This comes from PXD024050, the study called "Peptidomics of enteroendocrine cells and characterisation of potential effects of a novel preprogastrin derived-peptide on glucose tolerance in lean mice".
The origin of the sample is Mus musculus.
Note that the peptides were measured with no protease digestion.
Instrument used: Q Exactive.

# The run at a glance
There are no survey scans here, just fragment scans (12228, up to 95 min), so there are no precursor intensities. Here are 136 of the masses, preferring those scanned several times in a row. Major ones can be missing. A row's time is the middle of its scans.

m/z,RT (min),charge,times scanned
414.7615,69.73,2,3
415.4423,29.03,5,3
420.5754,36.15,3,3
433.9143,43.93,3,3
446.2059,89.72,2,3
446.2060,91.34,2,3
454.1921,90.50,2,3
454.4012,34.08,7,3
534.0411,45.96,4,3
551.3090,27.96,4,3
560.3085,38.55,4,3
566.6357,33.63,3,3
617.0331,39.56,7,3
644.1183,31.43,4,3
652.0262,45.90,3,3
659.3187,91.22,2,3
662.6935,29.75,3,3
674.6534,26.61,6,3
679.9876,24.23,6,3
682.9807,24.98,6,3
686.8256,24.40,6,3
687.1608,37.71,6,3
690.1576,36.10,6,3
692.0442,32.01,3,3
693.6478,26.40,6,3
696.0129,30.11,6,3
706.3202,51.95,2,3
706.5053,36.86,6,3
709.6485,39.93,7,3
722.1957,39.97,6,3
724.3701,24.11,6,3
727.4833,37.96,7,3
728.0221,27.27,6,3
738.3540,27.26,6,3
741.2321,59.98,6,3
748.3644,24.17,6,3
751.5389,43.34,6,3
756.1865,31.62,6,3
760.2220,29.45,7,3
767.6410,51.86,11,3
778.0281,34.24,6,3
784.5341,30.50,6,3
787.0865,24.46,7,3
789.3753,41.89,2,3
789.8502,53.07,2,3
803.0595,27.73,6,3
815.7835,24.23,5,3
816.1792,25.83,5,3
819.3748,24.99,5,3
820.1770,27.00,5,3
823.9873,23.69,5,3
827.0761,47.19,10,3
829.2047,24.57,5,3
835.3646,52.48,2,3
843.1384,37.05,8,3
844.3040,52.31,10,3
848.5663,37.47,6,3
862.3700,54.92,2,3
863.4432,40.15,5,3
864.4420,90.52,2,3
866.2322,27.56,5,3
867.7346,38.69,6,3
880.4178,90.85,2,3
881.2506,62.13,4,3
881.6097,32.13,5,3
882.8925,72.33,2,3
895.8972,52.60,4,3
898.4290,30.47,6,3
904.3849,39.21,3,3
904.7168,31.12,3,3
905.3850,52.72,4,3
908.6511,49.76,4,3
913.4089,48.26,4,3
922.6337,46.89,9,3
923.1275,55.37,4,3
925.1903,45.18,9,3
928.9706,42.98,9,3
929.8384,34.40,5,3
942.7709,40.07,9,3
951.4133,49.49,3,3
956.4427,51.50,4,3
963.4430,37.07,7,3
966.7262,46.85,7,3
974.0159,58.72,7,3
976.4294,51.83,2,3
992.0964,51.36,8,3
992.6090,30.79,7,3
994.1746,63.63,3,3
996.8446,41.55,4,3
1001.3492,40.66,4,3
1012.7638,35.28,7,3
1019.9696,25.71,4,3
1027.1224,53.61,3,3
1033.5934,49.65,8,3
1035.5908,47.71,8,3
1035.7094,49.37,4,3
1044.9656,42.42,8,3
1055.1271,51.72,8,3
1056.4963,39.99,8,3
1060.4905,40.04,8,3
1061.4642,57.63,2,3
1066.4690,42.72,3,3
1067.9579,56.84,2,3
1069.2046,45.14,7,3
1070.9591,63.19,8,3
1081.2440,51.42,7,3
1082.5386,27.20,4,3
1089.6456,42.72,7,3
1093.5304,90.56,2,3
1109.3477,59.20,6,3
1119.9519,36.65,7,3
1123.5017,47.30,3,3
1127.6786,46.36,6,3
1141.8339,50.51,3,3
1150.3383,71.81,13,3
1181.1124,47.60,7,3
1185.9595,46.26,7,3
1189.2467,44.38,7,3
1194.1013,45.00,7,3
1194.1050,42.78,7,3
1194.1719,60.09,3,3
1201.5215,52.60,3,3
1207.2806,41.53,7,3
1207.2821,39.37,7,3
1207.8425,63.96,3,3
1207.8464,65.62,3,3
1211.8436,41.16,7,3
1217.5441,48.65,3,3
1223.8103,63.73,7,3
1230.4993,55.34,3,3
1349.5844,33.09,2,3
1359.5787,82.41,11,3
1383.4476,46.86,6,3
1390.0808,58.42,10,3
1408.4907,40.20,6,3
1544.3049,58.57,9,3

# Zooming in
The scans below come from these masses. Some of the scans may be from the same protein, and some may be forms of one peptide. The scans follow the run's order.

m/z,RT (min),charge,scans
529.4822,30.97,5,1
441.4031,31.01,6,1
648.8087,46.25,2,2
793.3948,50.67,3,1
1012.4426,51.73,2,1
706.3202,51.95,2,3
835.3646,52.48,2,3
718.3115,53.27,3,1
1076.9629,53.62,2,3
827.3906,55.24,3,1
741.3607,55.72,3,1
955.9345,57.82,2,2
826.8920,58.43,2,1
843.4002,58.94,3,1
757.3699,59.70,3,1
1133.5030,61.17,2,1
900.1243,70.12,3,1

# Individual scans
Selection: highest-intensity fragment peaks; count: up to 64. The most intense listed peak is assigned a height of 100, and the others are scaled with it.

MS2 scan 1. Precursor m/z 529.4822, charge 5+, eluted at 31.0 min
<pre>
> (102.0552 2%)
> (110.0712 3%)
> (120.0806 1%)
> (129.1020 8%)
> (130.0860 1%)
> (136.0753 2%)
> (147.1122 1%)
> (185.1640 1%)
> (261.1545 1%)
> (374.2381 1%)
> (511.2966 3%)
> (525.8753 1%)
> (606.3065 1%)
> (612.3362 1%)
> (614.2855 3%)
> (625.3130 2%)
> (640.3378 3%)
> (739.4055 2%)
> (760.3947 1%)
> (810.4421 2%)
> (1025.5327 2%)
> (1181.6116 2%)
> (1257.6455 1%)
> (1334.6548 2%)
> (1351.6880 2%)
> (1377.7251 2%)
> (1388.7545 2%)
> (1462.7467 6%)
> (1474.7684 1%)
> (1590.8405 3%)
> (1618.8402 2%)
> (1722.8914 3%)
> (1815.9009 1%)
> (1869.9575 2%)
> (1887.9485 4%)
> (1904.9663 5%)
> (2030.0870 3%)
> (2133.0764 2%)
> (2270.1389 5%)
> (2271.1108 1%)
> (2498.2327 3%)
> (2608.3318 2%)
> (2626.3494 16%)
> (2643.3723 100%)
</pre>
Labelled peaks:
102.06,imm E
110.07,imm H
120.08,imm F
129.10,y1-H2O
130.09,y1-NH3
147.11,y1
261.15,y2
374.24,y3
511.30,y4
525.88,prec-H2O^5+
614.29,b5
640.34,y5
739.41,y6
760.39,b13^2+
810.44,y7
1025.53,y9
1181.61,y11
1334.65,b11
1462.75,b12
1590.84,a14
1618.84,b14
1887.95,b17-NH3
1904.97,b17
2030.09,y18
2133.08,b19
2270.14,b20
2643.37,prec
Peptide matches:
1) LRDNDKTRFMGKGVSQAVEHINK (almost certain, 99%)
From: Alpha-enolase (Eno1, P17182)

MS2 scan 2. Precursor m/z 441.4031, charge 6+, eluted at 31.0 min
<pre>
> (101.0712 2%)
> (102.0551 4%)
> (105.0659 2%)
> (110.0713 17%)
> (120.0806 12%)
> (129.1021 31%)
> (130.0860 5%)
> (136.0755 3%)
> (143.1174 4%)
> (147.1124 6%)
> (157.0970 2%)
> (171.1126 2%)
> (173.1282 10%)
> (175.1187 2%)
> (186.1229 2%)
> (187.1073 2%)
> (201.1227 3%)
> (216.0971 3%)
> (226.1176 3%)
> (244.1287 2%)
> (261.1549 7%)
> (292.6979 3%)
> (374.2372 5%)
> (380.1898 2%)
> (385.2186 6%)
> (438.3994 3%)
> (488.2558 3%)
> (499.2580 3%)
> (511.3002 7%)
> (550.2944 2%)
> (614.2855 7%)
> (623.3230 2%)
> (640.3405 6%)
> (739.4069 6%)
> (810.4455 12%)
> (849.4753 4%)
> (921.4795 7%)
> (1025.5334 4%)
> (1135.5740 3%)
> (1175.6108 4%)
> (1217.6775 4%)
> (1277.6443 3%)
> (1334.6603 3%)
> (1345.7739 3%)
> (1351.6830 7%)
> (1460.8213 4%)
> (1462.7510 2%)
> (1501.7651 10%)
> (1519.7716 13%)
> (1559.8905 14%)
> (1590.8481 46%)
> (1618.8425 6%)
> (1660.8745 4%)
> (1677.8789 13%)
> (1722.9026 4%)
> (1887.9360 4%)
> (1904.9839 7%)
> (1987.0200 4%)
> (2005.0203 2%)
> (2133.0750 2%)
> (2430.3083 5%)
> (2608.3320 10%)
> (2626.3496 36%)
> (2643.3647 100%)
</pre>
The same neutral mass as scan 1, at another charge and at about the same time. Shared peaks include scan 1's y1, y2, y3, y4, y5, y6, y7 and y9.
Labelled peaks:
101.07,imm Q
102.06,imm E
110.07,imm H
120.08,imm F
129.10,y1-H2O
130.09,y1-NH3
147.11,y1
244.13,y2-NH3
261.15,y2
374.24,y3
380.19,int. EHI
385.22,b3
438.40,prec-H2O^6+
488.26,b12^3+
499.26,b4
511.30,y4
614.29,b5
640.34,y5
739.41,y6
810.45,y7
921.48,y8-NH3
1025.53,y9
1135.57,b20^2+
1277.64,b10
1334.66,b11
1462.75,b12
1501.77,b13-H2O
1519.77,b13
1590.85,a14
1618.84,b14
1887.94,b17-NH3
1904.98,b17
1987.02,b18-NH3
2133.08,b19
2643.36,prec
Peptide matches:
1) LRDNDKTRFMGKGVSQAVEHINK (almost certain, 99%)
From: Alpha-enolase (Eno1, P17182)

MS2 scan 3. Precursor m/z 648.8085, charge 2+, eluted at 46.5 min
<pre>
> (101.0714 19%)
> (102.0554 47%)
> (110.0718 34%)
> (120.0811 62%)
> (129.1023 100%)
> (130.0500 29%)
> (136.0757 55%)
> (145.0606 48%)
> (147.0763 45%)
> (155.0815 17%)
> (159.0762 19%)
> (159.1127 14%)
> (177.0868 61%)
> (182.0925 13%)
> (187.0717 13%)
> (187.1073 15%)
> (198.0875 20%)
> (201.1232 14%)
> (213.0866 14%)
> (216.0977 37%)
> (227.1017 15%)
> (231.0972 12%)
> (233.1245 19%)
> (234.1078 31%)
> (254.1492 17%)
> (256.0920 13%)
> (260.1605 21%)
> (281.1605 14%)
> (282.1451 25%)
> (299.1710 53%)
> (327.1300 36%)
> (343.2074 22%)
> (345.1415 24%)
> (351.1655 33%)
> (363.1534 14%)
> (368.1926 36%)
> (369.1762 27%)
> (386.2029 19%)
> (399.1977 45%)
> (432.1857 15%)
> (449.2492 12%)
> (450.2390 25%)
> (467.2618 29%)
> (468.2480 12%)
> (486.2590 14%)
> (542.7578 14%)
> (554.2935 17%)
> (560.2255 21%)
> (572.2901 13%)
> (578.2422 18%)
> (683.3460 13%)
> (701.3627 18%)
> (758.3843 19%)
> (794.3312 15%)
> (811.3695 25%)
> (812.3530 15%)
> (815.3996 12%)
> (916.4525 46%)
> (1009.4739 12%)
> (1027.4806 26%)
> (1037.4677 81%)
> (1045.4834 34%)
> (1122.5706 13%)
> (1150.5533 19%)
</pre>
Labelled peaks:
101.07,a1
102.06,imm E
120.08,imm F
145.06,int. GS
159.08,y2-H2O
159.11,int. VS-CO
177.09,y2
182.09,b2-H2O
187.07,int. EG
187.11,int. VS
213.09,int. TE-H2O
216.10,y3-H2O
231.10,int. TE
234.11,y3
281.16,b3-H2O
282.15,b3-NH3
299.17,b3
345.14,y4-H2O
363.15,y4
368.19,b4-H2O
369.18,b4-NH3
386.20,b4
467.26,b5-H2O
468.25,b5-NH3
554.29,b6-H2O
560.23,y7-H2O
578.24,y7
701.36,b7-H2O
758.38,b8-H2O
794.33,y9-H2O
815.40,b9-H2O
916.45,b10-H2O
1045.48,b11-H2O
Peptide matches:
1) QAVSVSFGGTEGSA (almost certain, 99%)
From: Alpha-defensin 29 (Defa29, P17533)

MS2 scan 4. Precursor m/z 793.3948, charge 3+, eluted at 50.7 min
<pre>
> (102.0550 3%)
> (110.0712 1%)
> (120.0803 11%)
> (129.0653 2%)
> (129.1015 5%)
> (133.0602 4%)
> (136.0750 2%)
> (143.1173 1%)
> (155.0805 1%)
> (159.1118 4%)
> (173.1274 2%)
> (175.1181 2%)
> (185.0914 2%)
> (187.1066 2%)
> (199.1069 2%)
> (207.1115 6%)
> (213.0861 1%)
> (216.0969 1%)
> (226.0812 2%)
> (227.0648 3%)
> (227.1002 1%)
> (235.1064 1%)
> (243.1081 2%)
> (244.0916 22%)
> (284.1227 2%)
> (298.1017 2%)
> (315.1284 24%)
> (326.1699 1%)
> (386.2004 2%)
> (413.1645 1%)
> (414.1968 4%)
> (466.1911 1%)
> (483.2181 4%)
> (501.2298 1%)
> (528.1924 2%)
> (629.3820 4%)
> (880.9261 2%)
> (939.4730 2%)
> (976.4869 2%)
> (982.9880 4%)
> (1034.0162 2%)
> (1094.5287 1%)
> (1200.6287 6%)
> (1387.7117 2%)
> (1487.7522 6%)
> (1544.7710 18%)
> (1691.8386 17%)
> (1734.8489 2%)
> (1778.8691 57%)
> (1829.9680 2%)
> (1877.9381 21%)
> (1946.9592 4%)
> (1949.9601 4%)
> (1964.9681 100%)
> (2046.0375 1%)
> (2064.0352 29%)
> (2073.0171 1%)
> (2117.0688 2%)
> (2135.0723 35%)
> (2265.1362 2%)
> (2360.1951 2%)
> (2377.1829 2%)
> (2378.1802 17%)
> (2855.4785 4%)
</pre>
Labelled peaks:
102.06,imm E
120.08,imm F
159.11,int. VS-CO
175.12,y1
187.11,int. VS
207.11,int. SF-CO
216.10,a2
226.08,b2-H2O
227.06,b2-NH3
235.11,int. SF
244.09,b2
298.10,b3-NH3
315.13,b3
386.20,a4
414.20,b4
483.22,b5-H2O
501.23,b5
629.38,y5
880.93,y17-H2O^2+
939.47,y18^2+
982.99,y19^2+
1200.63,y11
1487.75,y14
1544.77,y15
1691.84,y16
1778.87,y17
1877.94,y18
1946.96,y19-H2O
1964.97,y19
2046.04,y20-H2O
2064.04,y20
2117.07,y21-H2O
2135.07,y21
Peptide matches:
1) DQAVSVSFGGTEGSALQDVAQRR (almost certain, 99%)
From: Alpha-defensin 29 (Defa29, P17533)

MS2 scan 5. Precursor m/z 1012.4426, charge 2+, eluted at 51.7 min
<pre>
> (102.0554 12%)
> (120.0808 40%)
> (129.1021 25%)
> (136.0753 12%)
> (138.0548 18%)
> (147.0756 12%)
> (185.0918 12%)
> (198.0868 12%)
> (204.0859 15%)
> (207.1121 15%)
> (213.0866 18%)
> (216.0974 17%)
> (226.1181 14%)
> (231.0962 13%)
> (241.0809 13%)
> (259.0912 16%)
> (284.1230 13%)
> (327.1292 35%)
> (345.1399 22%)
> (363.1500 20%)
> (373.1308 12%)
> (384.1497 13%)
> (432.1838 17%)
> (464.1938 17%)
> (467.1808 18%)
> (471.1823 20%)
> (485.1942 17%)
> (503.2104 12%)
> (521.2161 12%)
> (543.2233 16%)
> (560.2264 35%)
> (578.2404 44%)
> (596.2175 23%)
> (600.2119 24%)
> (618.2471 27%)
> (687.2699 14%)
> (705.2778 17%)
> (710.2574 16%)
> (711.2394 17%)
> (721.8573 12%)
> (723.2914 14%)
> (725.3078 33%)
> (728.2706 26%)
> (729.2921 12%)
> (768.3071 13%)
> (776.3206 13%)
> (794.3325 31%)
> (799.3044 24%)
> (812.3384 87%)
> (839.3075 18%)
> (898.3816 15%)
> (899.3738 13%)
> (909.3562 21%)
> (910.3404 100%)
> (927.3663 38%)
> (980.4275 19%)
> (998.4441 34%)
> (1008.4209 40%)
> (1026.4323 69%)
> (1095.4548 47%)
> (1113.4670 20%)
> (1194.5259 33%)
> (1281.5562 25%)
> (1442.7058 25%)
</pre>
Against scan 3, the neutral mass is about 727.27 Da heavier. Recurring here: scan 3's y4 and y7. Moved by the same mass: that scan's b3 to 1026.43 (b9 here), b4 to 1113.47 (b10 here).
Labelled peaks:
102.06,imm E
120.08,imm F
213.09,int. TE-H2O
216.10,y3-H2O
226.12,b2
231.10,int. TE
241.08,int. EE-H2O
259.09,int. EE
345.14,y4-H2O
363.15,y4
464.19,y5
467.18,b4-NH3
503.21,y6-H2O
521.22,y6
560.23,y7-H2O
578.24,y7
596.22,b5-NH3
600.21,int. PEEED
710.26,b6-H2O
711.24,b6-NH3
725.31,y8
728.27,b6
794.33,y9-H2O
812.34,y9
839.31,b7-NH3
899.37,a8
909.36,b8-H2O
910.34,b8-NH3
927.37,b8
980.43,y11-H2O
998.44,y11
1008.42,b9-H2O
1026.43,b9
1095.45,b10-H2O
1113.47,b10
1194.53,b11-H2O
1281.56,b12-H2O
Peptide matches:
1) QPEEEDQAVSVSFGGTEGSA (almost certain, 99%)
From: Alpha-defensin 29 (Defa29, P17533)

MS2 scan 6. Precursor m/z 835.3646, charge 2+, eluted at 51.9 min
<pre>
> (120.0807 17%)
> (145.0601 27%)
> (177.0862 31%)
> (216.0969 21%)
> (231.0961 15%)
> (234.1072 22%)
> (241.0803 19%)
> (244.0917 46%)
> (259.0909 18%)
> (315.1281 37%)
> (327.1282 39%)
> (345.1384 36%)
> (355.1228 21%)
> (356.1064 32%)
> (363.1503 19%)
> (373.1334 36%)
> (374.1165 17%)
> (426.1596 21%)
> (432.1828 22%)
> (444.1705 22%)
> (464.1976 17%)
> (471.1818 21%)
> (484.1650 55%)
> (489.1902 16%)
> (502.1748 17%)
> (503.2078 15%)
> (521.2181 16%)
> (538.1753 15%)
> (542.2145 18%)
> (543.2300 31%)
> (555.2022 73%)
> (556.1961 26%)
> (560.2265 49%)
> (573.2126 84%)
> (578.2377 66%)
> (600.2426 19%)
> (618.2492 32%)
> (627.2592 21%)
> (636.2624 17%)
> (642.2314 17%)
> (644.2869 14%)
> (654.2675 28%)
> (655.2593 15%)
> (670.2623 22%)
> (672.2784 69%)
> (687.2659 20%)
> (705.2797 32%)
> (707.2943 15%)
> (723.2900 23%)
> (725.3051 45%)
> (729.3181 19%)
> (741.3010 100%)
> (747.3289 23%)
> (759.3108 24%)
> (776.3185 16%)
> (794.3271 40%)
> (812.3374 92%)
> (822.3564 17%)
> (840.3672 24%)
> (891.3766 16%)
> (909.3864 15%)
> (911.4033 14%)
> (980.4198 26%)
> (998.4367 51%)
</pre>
Against scan 5, the neutral mass is about 354.16 Da lighter. Shared peaks include that scan's y4, y5, y6, y7, y8, y9 and y11. Moved by the same mass: that scan's b6 to 374.12 (b3 here), b8 to 573.21 (b5 here), b9 to 672.28 (b6 here), b10 to 759.31 (b7 here).
Labelled peaks:
120.08,imm F
145.06,int. GS
177.09,y2
216.10,y3-H2O
231.10,a2
234.11,y3
241.08,b2-H2O
244.09,int. DQ
259.09,b2
315.13,int. DQA
345.14,y4-H2O
355.12,int. EDQ-H2O
356.11,b3-H2O
363.15,y4
373.13,int. EDQ
374.12,b3
444.17,int. EDQA
464.20,y5
484.17,b4-H2O
502.17,b4
503.21,y6-H2O
521.22,y6
555.20,b5-H2O
560.23,y7-H2O
573.21,b5
578.24,y7
644.29,a6
654.27,b6-H2O
655.26,b6-NH3
672.28,b6
707.29,y8-H2O
725.31,y8
741.30,b7-H2O
759.31,b7
794.33,y9-H2O
812.34,y9
840.37,b8-H2O
911.40,y10
980.42,y11-H2O
998.44,y11
Peptide matches:
1) EEDQAVSVSFGGTEGSA (almost certain, 99%)
From: Alpha-defensin 29 (Defa29, P17533)

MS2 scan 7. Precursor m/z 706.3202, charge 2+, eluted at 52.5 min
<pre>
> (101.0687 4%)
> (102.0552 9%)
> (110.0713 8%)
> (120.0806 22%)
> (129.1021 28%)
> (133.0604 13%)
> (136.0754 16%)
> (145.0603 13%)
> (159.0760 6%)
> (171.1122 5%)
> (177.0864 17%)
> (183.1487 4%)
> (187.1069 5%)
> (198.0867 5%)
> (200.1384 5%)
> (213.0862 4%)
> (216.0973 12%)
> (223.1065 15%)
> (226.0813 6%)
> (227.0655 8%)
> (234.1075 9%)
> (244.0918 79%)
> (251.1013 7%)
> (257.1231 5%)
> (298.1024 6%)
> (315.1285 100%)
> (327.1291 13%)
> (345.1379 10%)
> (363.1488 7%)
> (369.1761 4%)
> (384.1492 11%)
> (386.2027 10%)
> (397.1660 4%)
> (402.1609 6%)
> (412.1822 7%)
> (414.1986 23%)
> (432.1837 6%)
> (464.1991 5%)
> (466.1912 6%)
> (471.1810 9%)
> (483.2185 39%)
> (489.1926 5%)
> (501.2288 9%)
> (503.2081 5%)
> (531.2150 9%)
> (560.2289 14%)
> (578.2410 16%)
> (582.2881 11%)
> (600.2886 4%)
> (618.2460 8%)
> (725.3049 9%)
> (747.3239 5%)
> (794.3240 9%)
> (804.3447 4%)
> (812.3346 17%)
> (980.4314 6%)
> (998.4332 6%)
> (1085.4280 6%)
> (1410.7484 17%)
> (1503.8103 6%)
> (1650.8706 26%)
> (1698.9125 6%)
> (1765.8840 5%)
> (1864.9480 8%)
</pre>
Relative to scan 3, the neutral mass is about 115.02 Da heavier. Recurring here: that scan's y2, y3, y4 and y7. Shifted by that mass: that scan's b3 to 414.20 (b4 here), b4 to 501.23 (b5 here).
Labelled peaks:
102.06,imm E
120.08,imm F
145.06,int. GS
159.08,y2-H2O
171.11,int. AV
177.09,y2
187.11,int. VS
216.10,a2
226.08,b2-H2O
227.07,b2-NH3
234.11,y3
244.09,b2
298.10,b3-NH3
315.13,b3
345.14,y4-H2O
363.15,y4
386.20,a4
397.17,b4-NH3
414.20,b4
464.20,y5
483.22,b5-H2O
501.23,b5
503.21,y6-H2O
560.23,y7-H2O
578.24,y7
582.29,b6-H2O
600.29,b6
725.30,y8
794.32,y9-H2O
812.33,y9
980.43,y11-H2O
998.43,y11
Peptide matches:
1) DQAVSVSFGGTEGSA (almost certain, 99%)
From: Alpha-defensin 29 (Defa29, P17533)

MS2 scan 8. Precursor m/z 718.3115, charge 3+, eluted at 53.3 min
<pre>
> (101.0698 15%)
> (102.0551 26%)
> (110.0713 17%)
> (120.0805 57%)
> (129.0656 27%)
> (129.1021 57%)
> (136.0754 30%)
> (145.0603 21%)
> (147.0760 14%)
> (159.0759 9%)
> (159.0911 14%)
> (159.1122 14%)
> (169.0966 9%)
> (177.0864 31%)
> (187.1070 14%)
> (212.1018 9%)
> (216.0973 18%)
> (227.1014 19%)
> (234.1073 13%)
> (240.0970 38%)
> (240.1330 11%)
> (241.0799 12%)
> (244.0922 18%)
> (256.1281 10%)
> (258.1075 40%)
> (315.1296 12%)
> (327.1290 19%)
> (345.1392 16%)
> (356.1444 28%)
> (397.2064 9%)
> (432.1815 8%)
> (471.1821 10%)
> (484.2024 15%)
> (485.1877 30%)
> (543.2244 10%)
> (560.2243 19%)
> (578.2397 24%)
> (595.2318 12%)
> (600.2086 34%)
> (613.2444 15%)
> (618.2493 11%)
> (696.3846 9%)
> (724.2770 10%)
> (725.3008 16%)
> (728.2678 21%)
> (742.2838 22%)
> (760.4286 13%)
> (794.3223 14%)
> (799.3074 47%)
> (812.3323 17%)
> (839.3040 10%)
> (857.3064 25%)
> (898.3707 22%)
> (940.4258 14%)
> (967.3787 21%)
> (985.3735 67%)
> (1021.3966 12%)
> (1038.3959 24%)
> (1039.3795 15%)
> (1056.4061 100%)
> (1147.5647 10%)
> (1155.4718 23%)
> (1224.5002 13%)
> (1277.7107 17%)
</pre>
Relative to scan 5, this peptide measures about 129.04 Da heavier. Shared peaks include scan 5's y7, y8 and y9. Shifted by that mass: that scan's b6 to 857.31 (b7 here), b8 to 1056.41 (b9 here), b9 to 1155.47 (b10 here).
Labelled peaks:
101.07,imm Q
102.06,a1
120.08,imm F
145.06,int. GS
159.08,y2-H2O
159.11,int. VS-CO
169.10,int. VS-H2O
177.09,y2
187.11,int. VS
216.10,y3-H2O
227.10,int. PE
234.11,y3
240.10,b2-H2O
241.08,b2-NH3
244.09,int. DQ
258.11,b2
315.13,int. DQA
345.14,y4-H2O
356.14,int. PEE
484.20,b4
485.19,int. PEEE
560.22,y7-H2O
578.24,y7
595.23,b5-H2O
600.21,int. PEEED
613.24,b5
724.28,b6-H2O
725.30,y8
728.27,int. PEEEDQ
742.28,b6
794.32,y9-H2O
812.33,y9
839.30,b7-H2O
857.31,b7
985.37,b8
1038.40,b9-H2O
1039.38,b9-NH3
1056.41,b9
1155.47,b10
1224.50,b11-H2O
Peptide matches:
1) EQPEEEDQAVSVSFGGTEGSA (almost certain, 99%)
From: Alpha-defensin 29 (Defa29, P17533)

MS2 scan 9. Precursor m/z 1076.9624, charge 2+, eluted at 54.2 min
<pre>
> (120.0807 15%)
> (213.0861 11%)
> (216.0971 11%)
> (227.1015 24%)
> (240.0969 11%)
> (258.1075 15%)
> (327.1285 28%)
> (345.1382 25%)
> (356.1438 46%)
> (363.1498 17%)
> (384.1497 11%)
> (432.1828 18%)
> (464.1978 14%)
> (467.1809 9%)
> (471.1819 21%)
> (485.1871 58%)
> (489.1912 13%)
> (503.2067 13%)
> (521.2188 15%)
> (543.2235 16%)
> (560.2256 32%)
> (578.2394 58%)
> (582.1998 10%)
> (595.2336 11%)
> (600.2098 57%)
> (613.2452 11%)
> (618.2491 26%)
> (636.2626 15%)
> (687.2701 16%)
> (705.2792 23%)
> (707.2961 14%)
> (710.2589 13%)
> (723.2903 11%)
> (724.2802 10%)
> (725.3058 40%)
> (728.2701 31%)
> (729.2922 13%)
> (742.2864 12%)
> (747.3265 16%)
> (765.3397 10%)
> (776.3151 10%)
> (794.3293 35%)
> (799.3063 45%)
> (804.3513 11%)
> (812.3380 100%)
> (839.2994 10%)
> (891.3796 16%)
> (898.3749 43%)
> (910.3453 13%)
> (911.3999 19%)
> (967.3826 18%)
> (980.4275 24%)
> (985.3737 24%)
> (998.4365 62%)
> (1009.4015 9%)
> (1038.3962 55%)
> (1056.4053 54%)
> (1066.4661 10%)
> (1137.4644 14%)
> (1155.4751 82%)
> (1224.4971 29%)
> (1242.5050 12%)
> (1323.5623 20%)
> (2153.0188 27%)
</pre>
The same neutral mass as scan 8, at another charge. The peaks in common include scan 8's b5, b6, b8, b9, b10, y7, y8 and y9.
Labelled peaks:
120.08,imm F
216.10,y3-H2O
227.10,int. PE
240.10,b2-H2O
258.11,b2
345.14,y4-H2O
356.14,int. PEE
363.15,y4
464.20,y5
467.18,b4-NH3
485.19,int. PEEE
503.21,y6-H2O
521.22,y6
560.23,y7-H2O
578.24,y7
595.23,b5-H2O
600.21,int. PEEED
613.25,b5
707.30,y8-H2O
724.28,b6-H2O
725.31,y8
728.27,int. PEEEDQ
742.29,b6
794.33,y9-H2O
812.34,y9
839.30,b7-H2O
911.40,y10
980.43,y11-H2O
985.37,b8
998.44,y11
1038.40,b9-H2O
1056.41,b9
1137.46,b10-H2O
1155.48,b10
1224.50,b11-H2O
1242.51,b11
1323.56,b12-H2O
Peptide matches:
1) EQPEEEDQAVSVSFGGTEGSA (almost certain, 99%)
From: Alpha-defensin 29 (Defa29, P17533)

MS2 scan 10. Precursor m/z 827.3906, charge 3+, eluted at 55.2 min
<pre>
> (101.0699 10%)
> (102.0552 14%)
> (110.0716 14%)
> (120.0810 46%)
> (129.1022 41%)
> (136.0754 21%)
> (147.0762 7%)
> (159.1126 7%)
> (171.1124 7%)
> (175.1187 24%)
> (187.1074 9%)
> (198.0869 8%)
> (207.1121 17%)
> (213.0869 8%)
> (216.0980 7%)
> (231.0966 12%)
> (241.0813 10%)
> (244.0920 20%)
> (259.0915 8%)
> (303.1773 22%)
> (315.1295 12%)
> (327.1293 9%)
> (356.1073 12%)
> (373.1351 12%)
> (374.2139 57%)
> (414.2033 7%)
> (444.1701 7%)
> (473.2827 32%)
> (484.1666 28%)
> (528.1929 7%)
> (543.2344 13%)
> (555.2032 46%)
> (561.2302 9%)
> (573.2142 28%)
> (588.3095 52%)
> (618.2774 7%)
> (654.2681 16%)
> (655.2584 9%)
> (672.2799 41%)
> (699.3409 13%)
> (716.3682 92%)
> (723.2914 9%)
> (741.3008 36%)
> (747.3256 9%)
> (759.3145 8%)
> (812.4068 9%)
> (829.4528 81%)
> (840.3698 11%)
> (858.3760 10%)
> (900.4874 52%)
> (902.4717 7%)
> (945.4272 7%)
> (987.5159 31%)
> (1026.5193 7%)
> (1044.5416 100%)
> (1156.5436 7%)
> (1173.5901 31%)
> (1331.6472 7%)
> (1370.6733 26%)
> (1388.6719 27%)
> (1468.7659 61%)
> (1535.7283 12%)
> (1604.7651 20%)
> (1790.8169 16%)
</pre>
Relative to scan 6, this peptide measures about 810.44 Da heavier. Recurring here: that scan's b2, b5, b6 and b7. Shifted by that mass: scan 6's y2 to 987.52 (y9 here), y3 to 1044.54 (y10 here), y4 to 1173.59 (y11 here), y6 to 1331.65 (y13 here), y7 to 1388.67 (y14 here).
Labelled peaks:
101.07,imm Q
102.06,a1
120.08,imm F
159.11,int. VS-CO
171.11,int. AV
175.12,y1
187.11,int. VS
198.09,int. GGT-H2O
216.10,int. GGT
231.10,a2
241.08,b2-H2O
244.09,int. DQ
259.09,b2
303.18,y2
315.13,int. DQA
356.11,b3-H2O
373.14,int. EDQ
374.21,y3
444.17,int. EDQA
473.28,y4
484.17,b4-H2O
555.20,b5-H2O
573.21,b5
588.31,y5
654.27,b6-H2O
655.26,b6-NH3
672.28,b6
699.34,y6-NH3
716.37,y6
741.30,b7-H2O
759.31,b7
829.45,y7
840.37,b8-H2O
858.38,b8
900.49,y8
987.52,y9
1044.54,y10
1173.59,y11
1331.65,y13
1370.67,y14-H2O
1388.67,y14
1604.77,y16-H2O
Peptide matches:
1) EEDQAVSVSFGGTEGSALQDVAQR (almost certain, 99%)
From: Alpha-defensin 29 (Defa29, P17533)

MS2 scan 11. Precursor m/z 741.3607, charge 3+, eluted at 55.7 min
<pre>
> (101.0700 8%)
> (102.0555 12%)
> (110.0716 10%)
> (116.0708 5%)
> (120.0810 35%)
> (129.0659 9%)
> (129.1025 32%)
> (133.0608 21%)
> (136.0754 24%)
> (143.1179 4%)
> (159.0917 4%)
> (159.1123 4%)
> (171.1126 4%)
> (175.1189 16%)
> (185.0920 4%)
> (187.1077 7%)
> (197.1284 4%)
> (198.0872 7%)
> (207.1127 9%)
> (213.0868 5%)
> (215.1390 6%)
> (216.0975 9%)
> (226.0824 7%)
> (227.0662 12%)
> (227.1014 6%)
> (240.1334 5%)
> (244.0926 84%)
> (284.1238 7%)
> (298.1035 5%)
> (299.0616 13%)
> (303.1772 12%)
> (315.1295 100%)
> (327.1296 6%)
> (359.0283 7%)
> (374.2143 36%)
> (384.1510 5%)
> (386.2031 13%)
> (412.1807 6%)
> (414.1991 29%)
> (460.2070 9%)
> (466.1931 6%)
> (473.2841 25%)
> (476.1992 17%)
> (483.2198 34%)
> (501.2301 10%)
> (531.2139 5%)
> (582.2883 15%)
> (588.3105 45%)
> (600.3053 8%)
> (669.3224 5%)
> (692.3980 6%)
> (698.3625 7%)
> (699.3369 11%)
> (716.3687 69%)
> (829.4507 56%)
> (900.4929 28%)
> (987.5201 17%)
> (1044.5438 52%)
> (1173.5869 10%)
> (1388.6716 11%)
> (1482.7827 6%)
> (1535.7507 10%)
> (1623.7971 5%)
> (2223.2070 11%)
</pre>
Compared with scan 4, this peptide measures about 156.10 Da lighter. Shared peaks include scan 4's b2, b3, b4, b5 and y1. Shifted by that mass: that scan's y5 to 473.28 (y4 here), y11 to 1044.54 (y10 here), y15 to 1388.67 (y14 here), y16 to 1535.75 (y15 here).
Labelled peaks:
101.07,imm Q
102.06,imm E
120.08,imm F
143.12,int. AV-CO
159.11,int. VS-CO
171.11,int. AV
175.12,y1
187.11,int. VS
216.10,a2
226.08,b2-H2O
227.07,b2-NH3
244.09,b2
298.10,b3-NH3
303.18,y2
315.13,b3
374.21,y3
386.20,a4
414.20,b4
473.28,y4
483.22,b5-H2O
501.23,b5
582.29,b6-H2O
588.31,y5
669.32,b7-H2O
698.36,y6-H2O
699.34,y6-NH3
716.37,y6
829.45,y7
900.49,y8
987.52,y9
1044.54,y10
1173.59,y11
1388.67,y14
1535.75,y15
Peptide matches:
1) DQAVSVSFGGTEGSALQDVAQR (almost certain, 99%)
From: Alpha-defensin 29 (Defa29, P17533)

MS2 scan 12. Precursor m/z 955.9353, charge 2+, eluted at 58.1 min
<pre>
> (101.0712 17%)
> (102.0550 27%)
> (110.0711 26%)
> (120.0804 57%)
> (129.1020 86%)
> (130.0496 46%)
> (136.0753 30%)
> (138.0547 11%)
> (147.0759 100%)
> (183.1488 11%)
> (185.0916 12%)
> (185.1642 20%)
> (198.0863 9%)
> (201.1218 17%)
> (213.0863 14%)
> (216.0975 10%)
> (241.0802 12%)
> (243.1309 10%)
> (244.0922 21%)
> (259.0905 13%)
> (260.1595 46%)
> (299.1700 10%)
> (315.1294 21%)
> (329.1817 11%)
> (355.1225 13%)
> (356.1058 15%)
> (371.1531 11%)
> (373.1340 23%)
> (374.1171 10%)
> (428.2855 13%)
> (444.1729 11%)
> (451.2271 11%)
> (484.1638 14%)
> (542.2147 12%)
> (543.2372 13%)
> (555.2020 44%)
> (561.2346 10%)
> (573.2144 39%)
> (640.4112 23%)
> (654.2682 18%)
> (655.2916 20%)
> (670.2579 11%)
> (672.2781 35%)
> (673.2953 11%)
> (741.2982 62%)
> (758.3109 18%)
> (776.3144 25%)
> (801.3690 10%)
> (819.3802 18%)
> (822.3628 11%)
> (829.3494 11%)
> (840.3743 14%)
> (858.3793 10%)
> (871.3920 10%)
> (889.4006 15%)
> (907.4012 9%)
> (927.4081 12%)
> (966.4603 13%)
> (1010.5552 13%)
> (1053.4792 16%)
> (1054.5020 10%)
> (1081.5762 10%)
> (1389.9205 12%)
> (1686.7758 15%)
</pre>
Relative to scan 6, this peptide measures about 241.14 Da heavier. Recurring here: that scan's b2, b3, b5 and b6. Moved by the same mass: that scan's y7 to 819.38 (y9 here), y9 to 1053.48 (y11 here).
Labelled peaks:
101.07,imm Q
102.06,a1
120.08,imm F
130.05,y1-NH3
147.08,y1
198.09,int. GGT-H2O
216.10,int. GGT
241.08,b2-H2O
243.13,y2-NH3
244.09,int. DQ
259.09,b2
260.16,y2
299.17,int. QAV
315.13,int. DQA
329.18,int. GSAL
355.12,int. EDQ-H2O
356.11,b3-H2O
373.13,int. EDQ
374.12,b3
444.17,int. EDQA
484.16,b4-H2O
555.20,b5-H2O
573.21,b5
654.27,b6-H2O
672.28,b6
741.30,b7-H2O
801.37,y9-H2O
819.38,y9
840.37,b8-H2O
858.38,b8
927.41,b9-H2O
1053.48,y11
Peptide matches:
1) EEDQAVSVSFGGTEGSALQ (almost certain, 99%)
From: Alpha-defensin 29 (Defa29, P17533)

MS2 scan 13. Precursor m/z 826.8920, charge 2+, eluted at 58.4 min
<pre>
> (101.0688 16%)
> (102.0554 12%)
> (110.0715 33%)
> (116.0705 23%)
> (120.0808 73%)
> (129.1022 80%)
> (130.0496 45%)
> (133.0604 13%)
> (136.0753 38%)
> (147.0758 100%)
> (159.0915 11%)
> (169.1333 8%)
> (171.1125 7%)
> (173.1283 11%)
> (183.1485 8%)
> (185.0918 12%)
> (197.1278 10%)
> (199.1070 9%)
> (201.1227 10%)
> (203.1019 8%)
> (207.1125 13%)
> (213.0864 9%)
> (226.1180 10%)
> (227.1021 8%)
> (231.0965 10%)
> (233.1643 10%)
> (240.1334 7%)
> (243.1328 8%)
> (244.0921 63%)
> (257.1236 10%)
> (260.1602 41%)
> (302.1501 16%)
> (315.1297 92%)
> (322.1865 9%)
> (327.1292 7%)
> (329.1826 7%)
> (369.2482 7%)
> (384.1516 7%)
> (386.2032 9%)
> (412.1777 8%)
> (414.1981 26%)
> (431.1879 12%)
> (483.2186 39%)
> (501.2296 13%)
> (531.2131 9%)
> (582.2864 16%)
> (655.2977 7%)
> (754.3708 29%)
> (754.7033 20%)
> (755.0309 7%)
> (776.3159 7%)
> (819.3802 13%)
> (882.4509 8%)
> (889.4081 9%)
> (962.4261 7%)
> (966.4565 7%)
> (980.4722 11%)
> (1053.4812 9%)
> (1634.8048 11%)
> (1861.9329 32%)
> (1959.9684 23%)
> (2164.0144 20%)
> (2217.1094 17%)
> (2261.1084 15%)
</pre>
Compared with scan 7, the neutral mass is about 241.14 Da heavier. The peaks in common include scan 7's b2, b3, b4 and b5. Shifted by that mass: that scan's y7 to 819.38 (y9 here), y8 to 966.46 (y10 here), y9 to 1053.48 (y11 here).
Labelled peaks:
102.06,imm E
120.08,imm F
130.05,y1-NH3
147.08,y1
171.11,int. AV
203.10,int. TE-CO
213.09,int. TE-H2O
231.10,int. TE
243.13,y2-NH3
244.09,b2
260.16,y2
315.13,b3
329.18,int. GSAL
386.20,a4
414.20,b4
483.22,b5-H2O
501.23,b5
582.29,b6-H2O
819.38,y9
966.46,y10
1053.48,y11
Peptide matches:
1) DQAVSVSFGGTEGSALQ (almost certain, 99%)
From: Alpha-defensin 29 (Defa29, P17533)

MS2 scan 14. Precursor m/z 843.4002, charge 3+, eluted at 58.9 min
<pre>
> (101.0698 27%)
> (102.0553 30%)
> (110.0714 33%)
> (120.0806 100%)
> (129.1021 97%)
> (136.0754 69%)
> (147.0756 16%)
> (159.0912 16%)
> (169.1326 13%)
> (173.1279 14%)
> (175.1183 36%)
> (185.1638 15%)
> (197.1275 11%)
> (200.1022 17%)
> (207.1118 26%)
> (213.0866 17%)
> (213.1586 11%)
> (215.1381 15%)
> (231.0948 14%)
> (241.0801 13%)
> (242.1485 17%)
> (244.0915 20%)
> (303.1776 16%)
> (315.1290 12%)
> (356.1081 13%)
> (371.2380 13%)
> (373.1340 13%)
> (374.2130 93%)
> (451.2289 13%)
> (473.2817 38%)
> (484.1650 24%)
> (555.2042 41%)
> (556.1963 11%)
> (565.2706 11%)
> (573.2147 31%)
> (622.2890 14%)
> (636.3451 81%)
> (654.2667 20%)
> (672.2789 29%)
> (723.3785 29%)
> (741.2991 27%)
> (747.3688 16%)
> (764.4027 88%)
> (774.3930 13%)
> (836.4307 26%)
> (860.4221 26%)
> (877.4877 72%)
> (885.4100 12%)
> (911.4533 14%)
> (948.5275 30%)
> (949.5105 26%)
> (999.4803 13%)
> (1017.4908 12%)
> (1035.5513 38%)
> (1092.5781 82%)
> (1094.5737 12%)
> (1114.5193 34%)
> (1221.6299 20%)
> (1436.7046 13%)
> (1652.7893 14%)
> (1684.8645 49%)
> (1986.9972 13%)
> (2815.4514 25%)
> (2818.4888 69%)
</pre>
Compared with scan 12, the neutral mass is about 617.32 Da heavier. The peaks in common include scan 12's b5 and b6. Moved by the same mass: scan 12's y1 to 764.40 (y6 here), y2 to 877.49 (y7 here), y9 to 1436.70 (y14 here).
Labelled peaks:
101.07,imm Q
102.06,a1
120.08,imm F
136.08,imm Y
175.12,y1
200.10,int. QA
231.09,a2
241.08,b2-H2O
242.15,int. LQ
244.09,int. DQ
303.18,y2
315.13,int. DQA
356.11,b3-H2O
373.13,int. EDQ
374.21,y3
473.28,y4
484.17,b4-H2O
555.20,b5-H2O
573.21,b5
636.35,y5
654.27,b6-H2O
672.28,b6
741.30,b7-H2O
747.37,y6-NH3
764.40,y6
877.49,y7
948.53,y8
1035.55,y9
1092.58,y10
1221.63,y11
1436.70,y14
1652.79,y16-H2O
Peptide matches:
1) EEDQAVSVSFGGTEGSALQYVAQR (almost certain, 99%)
From: a variant or close relative of Alpha-defensin 29 (Defa29, P17533)

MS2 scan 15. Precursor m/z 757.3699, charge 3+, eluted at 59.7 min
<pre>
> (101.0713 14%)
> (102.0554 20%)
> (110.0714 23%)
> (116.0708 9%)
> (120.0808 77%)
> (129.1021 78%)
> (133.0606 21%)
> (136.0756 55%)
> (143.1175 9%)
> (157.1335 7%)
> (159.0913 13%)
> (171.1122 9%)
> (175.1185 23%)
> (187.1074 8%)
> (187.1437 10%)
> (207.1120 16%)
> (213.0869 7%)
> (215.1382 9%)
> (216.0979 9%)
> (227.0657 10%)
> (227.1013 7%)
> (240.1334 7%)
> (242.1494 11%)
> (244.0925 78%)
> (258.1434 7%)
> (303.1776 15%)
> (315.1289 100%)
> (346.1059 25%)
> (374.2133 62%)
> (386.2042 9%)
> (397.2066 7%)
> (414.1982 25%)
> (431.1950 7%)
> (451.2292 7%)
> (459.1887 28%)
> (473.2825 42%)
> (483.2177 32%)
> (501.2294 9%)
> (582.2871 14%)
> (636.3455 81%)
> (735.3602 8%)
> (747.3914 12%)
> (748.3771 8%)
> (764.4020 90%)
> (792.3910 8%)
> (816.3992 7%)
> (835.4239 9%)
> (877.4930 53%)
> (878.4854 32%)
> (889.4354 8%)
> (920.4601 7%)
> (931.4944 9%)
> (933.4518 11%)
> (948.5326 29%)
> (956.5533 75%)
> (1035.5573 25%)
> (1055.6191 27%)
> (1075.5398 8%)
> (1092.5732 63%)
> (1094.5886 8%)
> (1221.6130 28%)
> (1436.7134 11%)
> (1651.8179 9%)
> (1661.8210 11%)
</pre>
Relative to scan 14, this peptide measures about 258.09 Da lighter. Recurring here: that scan's y5, y6, y7, y8, y9, y10, y11 and y14. Shifted by that mass: scan 14's b5 to 315.13 (b3 here), b6 to 414.20 (b4 here).
Labelled peaks:
101.07,imm Q
102.06,imm E
120.08,imm F
136.08,imm Y
143.12,int. AV-CO
171.11,int. AV
175.12,y1
187.11,int. VS
216.10,a2
227.07,b2-NH3
240.13,int. AVS-H2O
242.15,int. LQ
244.09,b2
258.14,int. AVS
303.18,y2
315.13,b3
374.21,y3
386.20,a4
414.20,b4
473.28,y4
483.22,b5-H2O
501.23,b5
582.29,b6-H2O
636.35,y5
764.40,y6
792.39,y15^2+
877.49,y7
931.49,y8-NH3
948.53,y8
1035.56,y9
1075.54,y10-NH3
1092.57,y10
1221.61,y11
1436.71,y14
Peptide matches:
1) DQAVSVSFGGTEGSALQYVAQR (almost certain, 99%)
From: a variant or close relative of Alpha-defensin 29 (Defa29, P17533)

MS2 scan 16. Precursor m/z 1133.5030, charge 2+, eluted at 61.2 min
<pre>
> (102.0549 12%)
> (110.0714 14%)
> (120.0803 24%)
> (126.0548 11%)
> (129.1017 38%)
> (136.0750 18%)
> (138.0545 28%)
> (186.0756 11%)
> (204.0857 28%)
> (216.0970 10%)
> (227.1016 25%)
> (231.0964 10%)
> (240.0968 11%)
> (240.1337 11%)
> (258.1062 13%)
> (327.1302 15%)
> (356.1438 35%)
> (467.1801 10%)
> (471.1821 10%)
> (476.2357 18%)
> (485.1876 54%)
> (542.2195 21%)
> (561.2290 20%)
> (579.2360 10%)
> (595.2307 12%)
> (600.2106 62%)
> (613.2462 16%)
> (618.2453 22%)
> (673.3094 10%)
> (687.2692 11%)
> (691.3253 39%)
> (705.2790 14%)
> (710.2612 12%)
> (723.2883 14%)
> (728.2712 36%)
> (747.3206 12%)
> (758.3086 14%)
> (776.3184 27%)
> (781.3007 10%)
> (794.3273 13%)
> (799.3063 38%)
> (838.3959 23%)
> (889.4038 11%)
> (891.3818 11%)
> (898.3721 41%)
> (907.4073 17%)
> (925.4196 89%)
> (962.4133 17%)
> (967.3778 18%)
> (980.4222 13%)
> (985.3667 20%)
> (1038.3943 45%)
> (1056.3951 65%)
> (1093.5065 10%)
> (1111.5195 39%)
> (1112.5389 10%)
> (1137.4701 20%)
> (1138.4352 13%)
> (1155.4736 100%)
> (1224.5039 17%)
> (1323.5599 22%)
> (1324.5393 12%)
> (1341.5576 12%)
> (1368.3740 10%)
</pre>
Compared with scan 8, the neutral mass is about 113.08 Da heavier. Shared peaks include scan 8's b2, b5, b8, b9 and b10. Moved by the same mass: that scan's y7 to 691.33 (y8 here), y8 to 838.40 (y9 here), y9 to 925.42 (y10 here).
Labelled peaks:
102.05,a1
120.08,imm F
216.10,int. GGT
227.10,int. PE
231.10,int. TE
240.10,b2-H2O
258.11,b2
356.14,int. PEE
467.18,b4-NH3
476.24,y5
485.19,int. PEEE
595.23,b5-H2O
600.21,int. PEEED
613.25,b5
673.31,y8-H2O
691.33,y8
728.27,int. PEEEDQ
838.40,y9
907.41,y10-H2O
925.42,y10
967.38,b8-H2O
985.37,b8
1038.39,b9-H2O
1056.40,b9
1093.51,y12-H2O
1111.52,y12
1137.47,b10-H2O
1138.44,b10-NH3
1155.47,b10
1224.50,b11-H2O
1323.56,b12-H2O
1324.54,b12-NH3
1341.56,b12
Peptide matches:
1) EQPEEEDQAVSVSFGGTEGSAL (highly likely, 85%)
From: Alpha-defensin 29 (Defa29, P17533)

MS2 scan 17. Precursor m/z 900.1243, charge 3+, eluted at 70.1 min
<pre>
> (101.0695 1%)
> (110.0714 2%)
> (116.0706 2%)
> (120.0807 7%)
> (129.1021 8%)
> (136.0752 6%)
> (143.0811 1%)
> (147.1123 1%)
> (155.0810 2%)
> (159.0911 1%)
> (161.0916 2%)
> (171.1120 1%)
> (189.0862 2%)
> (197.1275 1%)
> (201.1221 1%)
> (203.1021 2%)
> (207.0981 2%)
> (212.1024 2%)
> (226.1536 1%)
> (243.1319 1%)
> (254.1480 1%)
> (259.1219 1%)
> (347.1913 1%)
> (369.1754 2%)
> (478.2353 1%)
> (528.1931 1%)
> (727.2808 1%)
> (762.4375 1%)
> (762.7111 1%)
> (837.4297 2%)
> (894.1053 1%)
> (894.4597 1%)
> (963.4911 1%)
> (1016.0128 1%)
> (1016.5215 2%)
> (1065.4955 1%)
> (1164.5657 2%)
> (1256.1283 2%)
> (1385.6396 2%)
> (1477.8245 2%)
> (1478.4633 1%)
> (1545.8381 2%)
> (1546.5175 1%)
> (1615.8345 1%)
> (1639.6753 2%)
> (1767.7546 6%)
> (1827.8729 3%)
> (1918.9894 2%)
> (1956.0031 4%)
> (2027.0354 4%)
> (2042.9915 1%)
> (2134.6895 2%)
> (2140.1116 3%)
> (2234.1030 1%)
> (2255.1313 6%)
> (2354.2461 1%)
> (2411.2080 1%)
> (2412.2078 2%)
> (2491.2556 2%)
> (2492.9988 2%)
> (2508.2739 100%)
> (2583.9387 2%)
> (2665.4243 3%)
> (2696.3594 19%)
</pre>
Labelled peaks: no ion series assigned
Peptide matches: no reliable match

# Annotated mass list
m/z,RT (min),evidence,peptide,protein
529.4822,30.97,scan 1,LRDNDKTRFMGKGVSQAVEHINK,Eno1
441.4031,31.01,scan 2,LRDNDKTRFMGKGVSQAVEHINK,Eno1
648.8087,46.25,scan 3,QAVSVSFGGTEGSA,Defa29
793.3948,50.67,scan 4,DQAVSVSFGGTEGSALQDVAQRR,Defa29
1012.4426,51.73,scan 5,QPEEEDQAVSVSFGGTEGSA,Defa29
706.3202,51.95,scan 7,DQAVSVSFGGTEGSA,Defa29
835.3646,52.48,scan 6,EEDQAVSVSFGGTEGSA,Defa29
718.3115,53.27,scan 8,EQPEEEDQAVSVSFGGTEGSA,Defa29
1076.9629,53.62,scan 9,EQPEEEDQAVSVSFGGTEGSA,Defa29
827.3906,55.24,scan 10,EEDQAVSVSFGGTEGSALQDVAQR,Defa29
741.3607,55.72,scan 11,DQAVSVSFGGTEGSALQDVAQR,Defa29
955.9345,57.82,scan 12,EEDQAVSVSFGGTEGSALQ,Defa29
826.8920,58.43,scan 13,DQAVSVSFGGTEGSALQ,Defa29
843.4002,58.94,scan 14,EEDQAVSVSFGGTEGSALQYVAQR,a variant or close relative of Defa29
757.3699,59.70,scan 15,DQAVSVSFGGTEGSALQYVAQR,a variant or close relative of Defa29
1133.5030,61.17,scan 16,EQPEEEDQAVSVSFGGTEGSAL,Defa29
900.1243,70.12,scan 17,unknown,-

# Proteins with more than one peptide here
- Scans 3, 4, 5, 6, 7, 8, 9, 10, 11, 12, 13, 14, 15 and 16: 13 peptides of Alpha-defensin 29 (Defa29, P17533) or of its close relatives.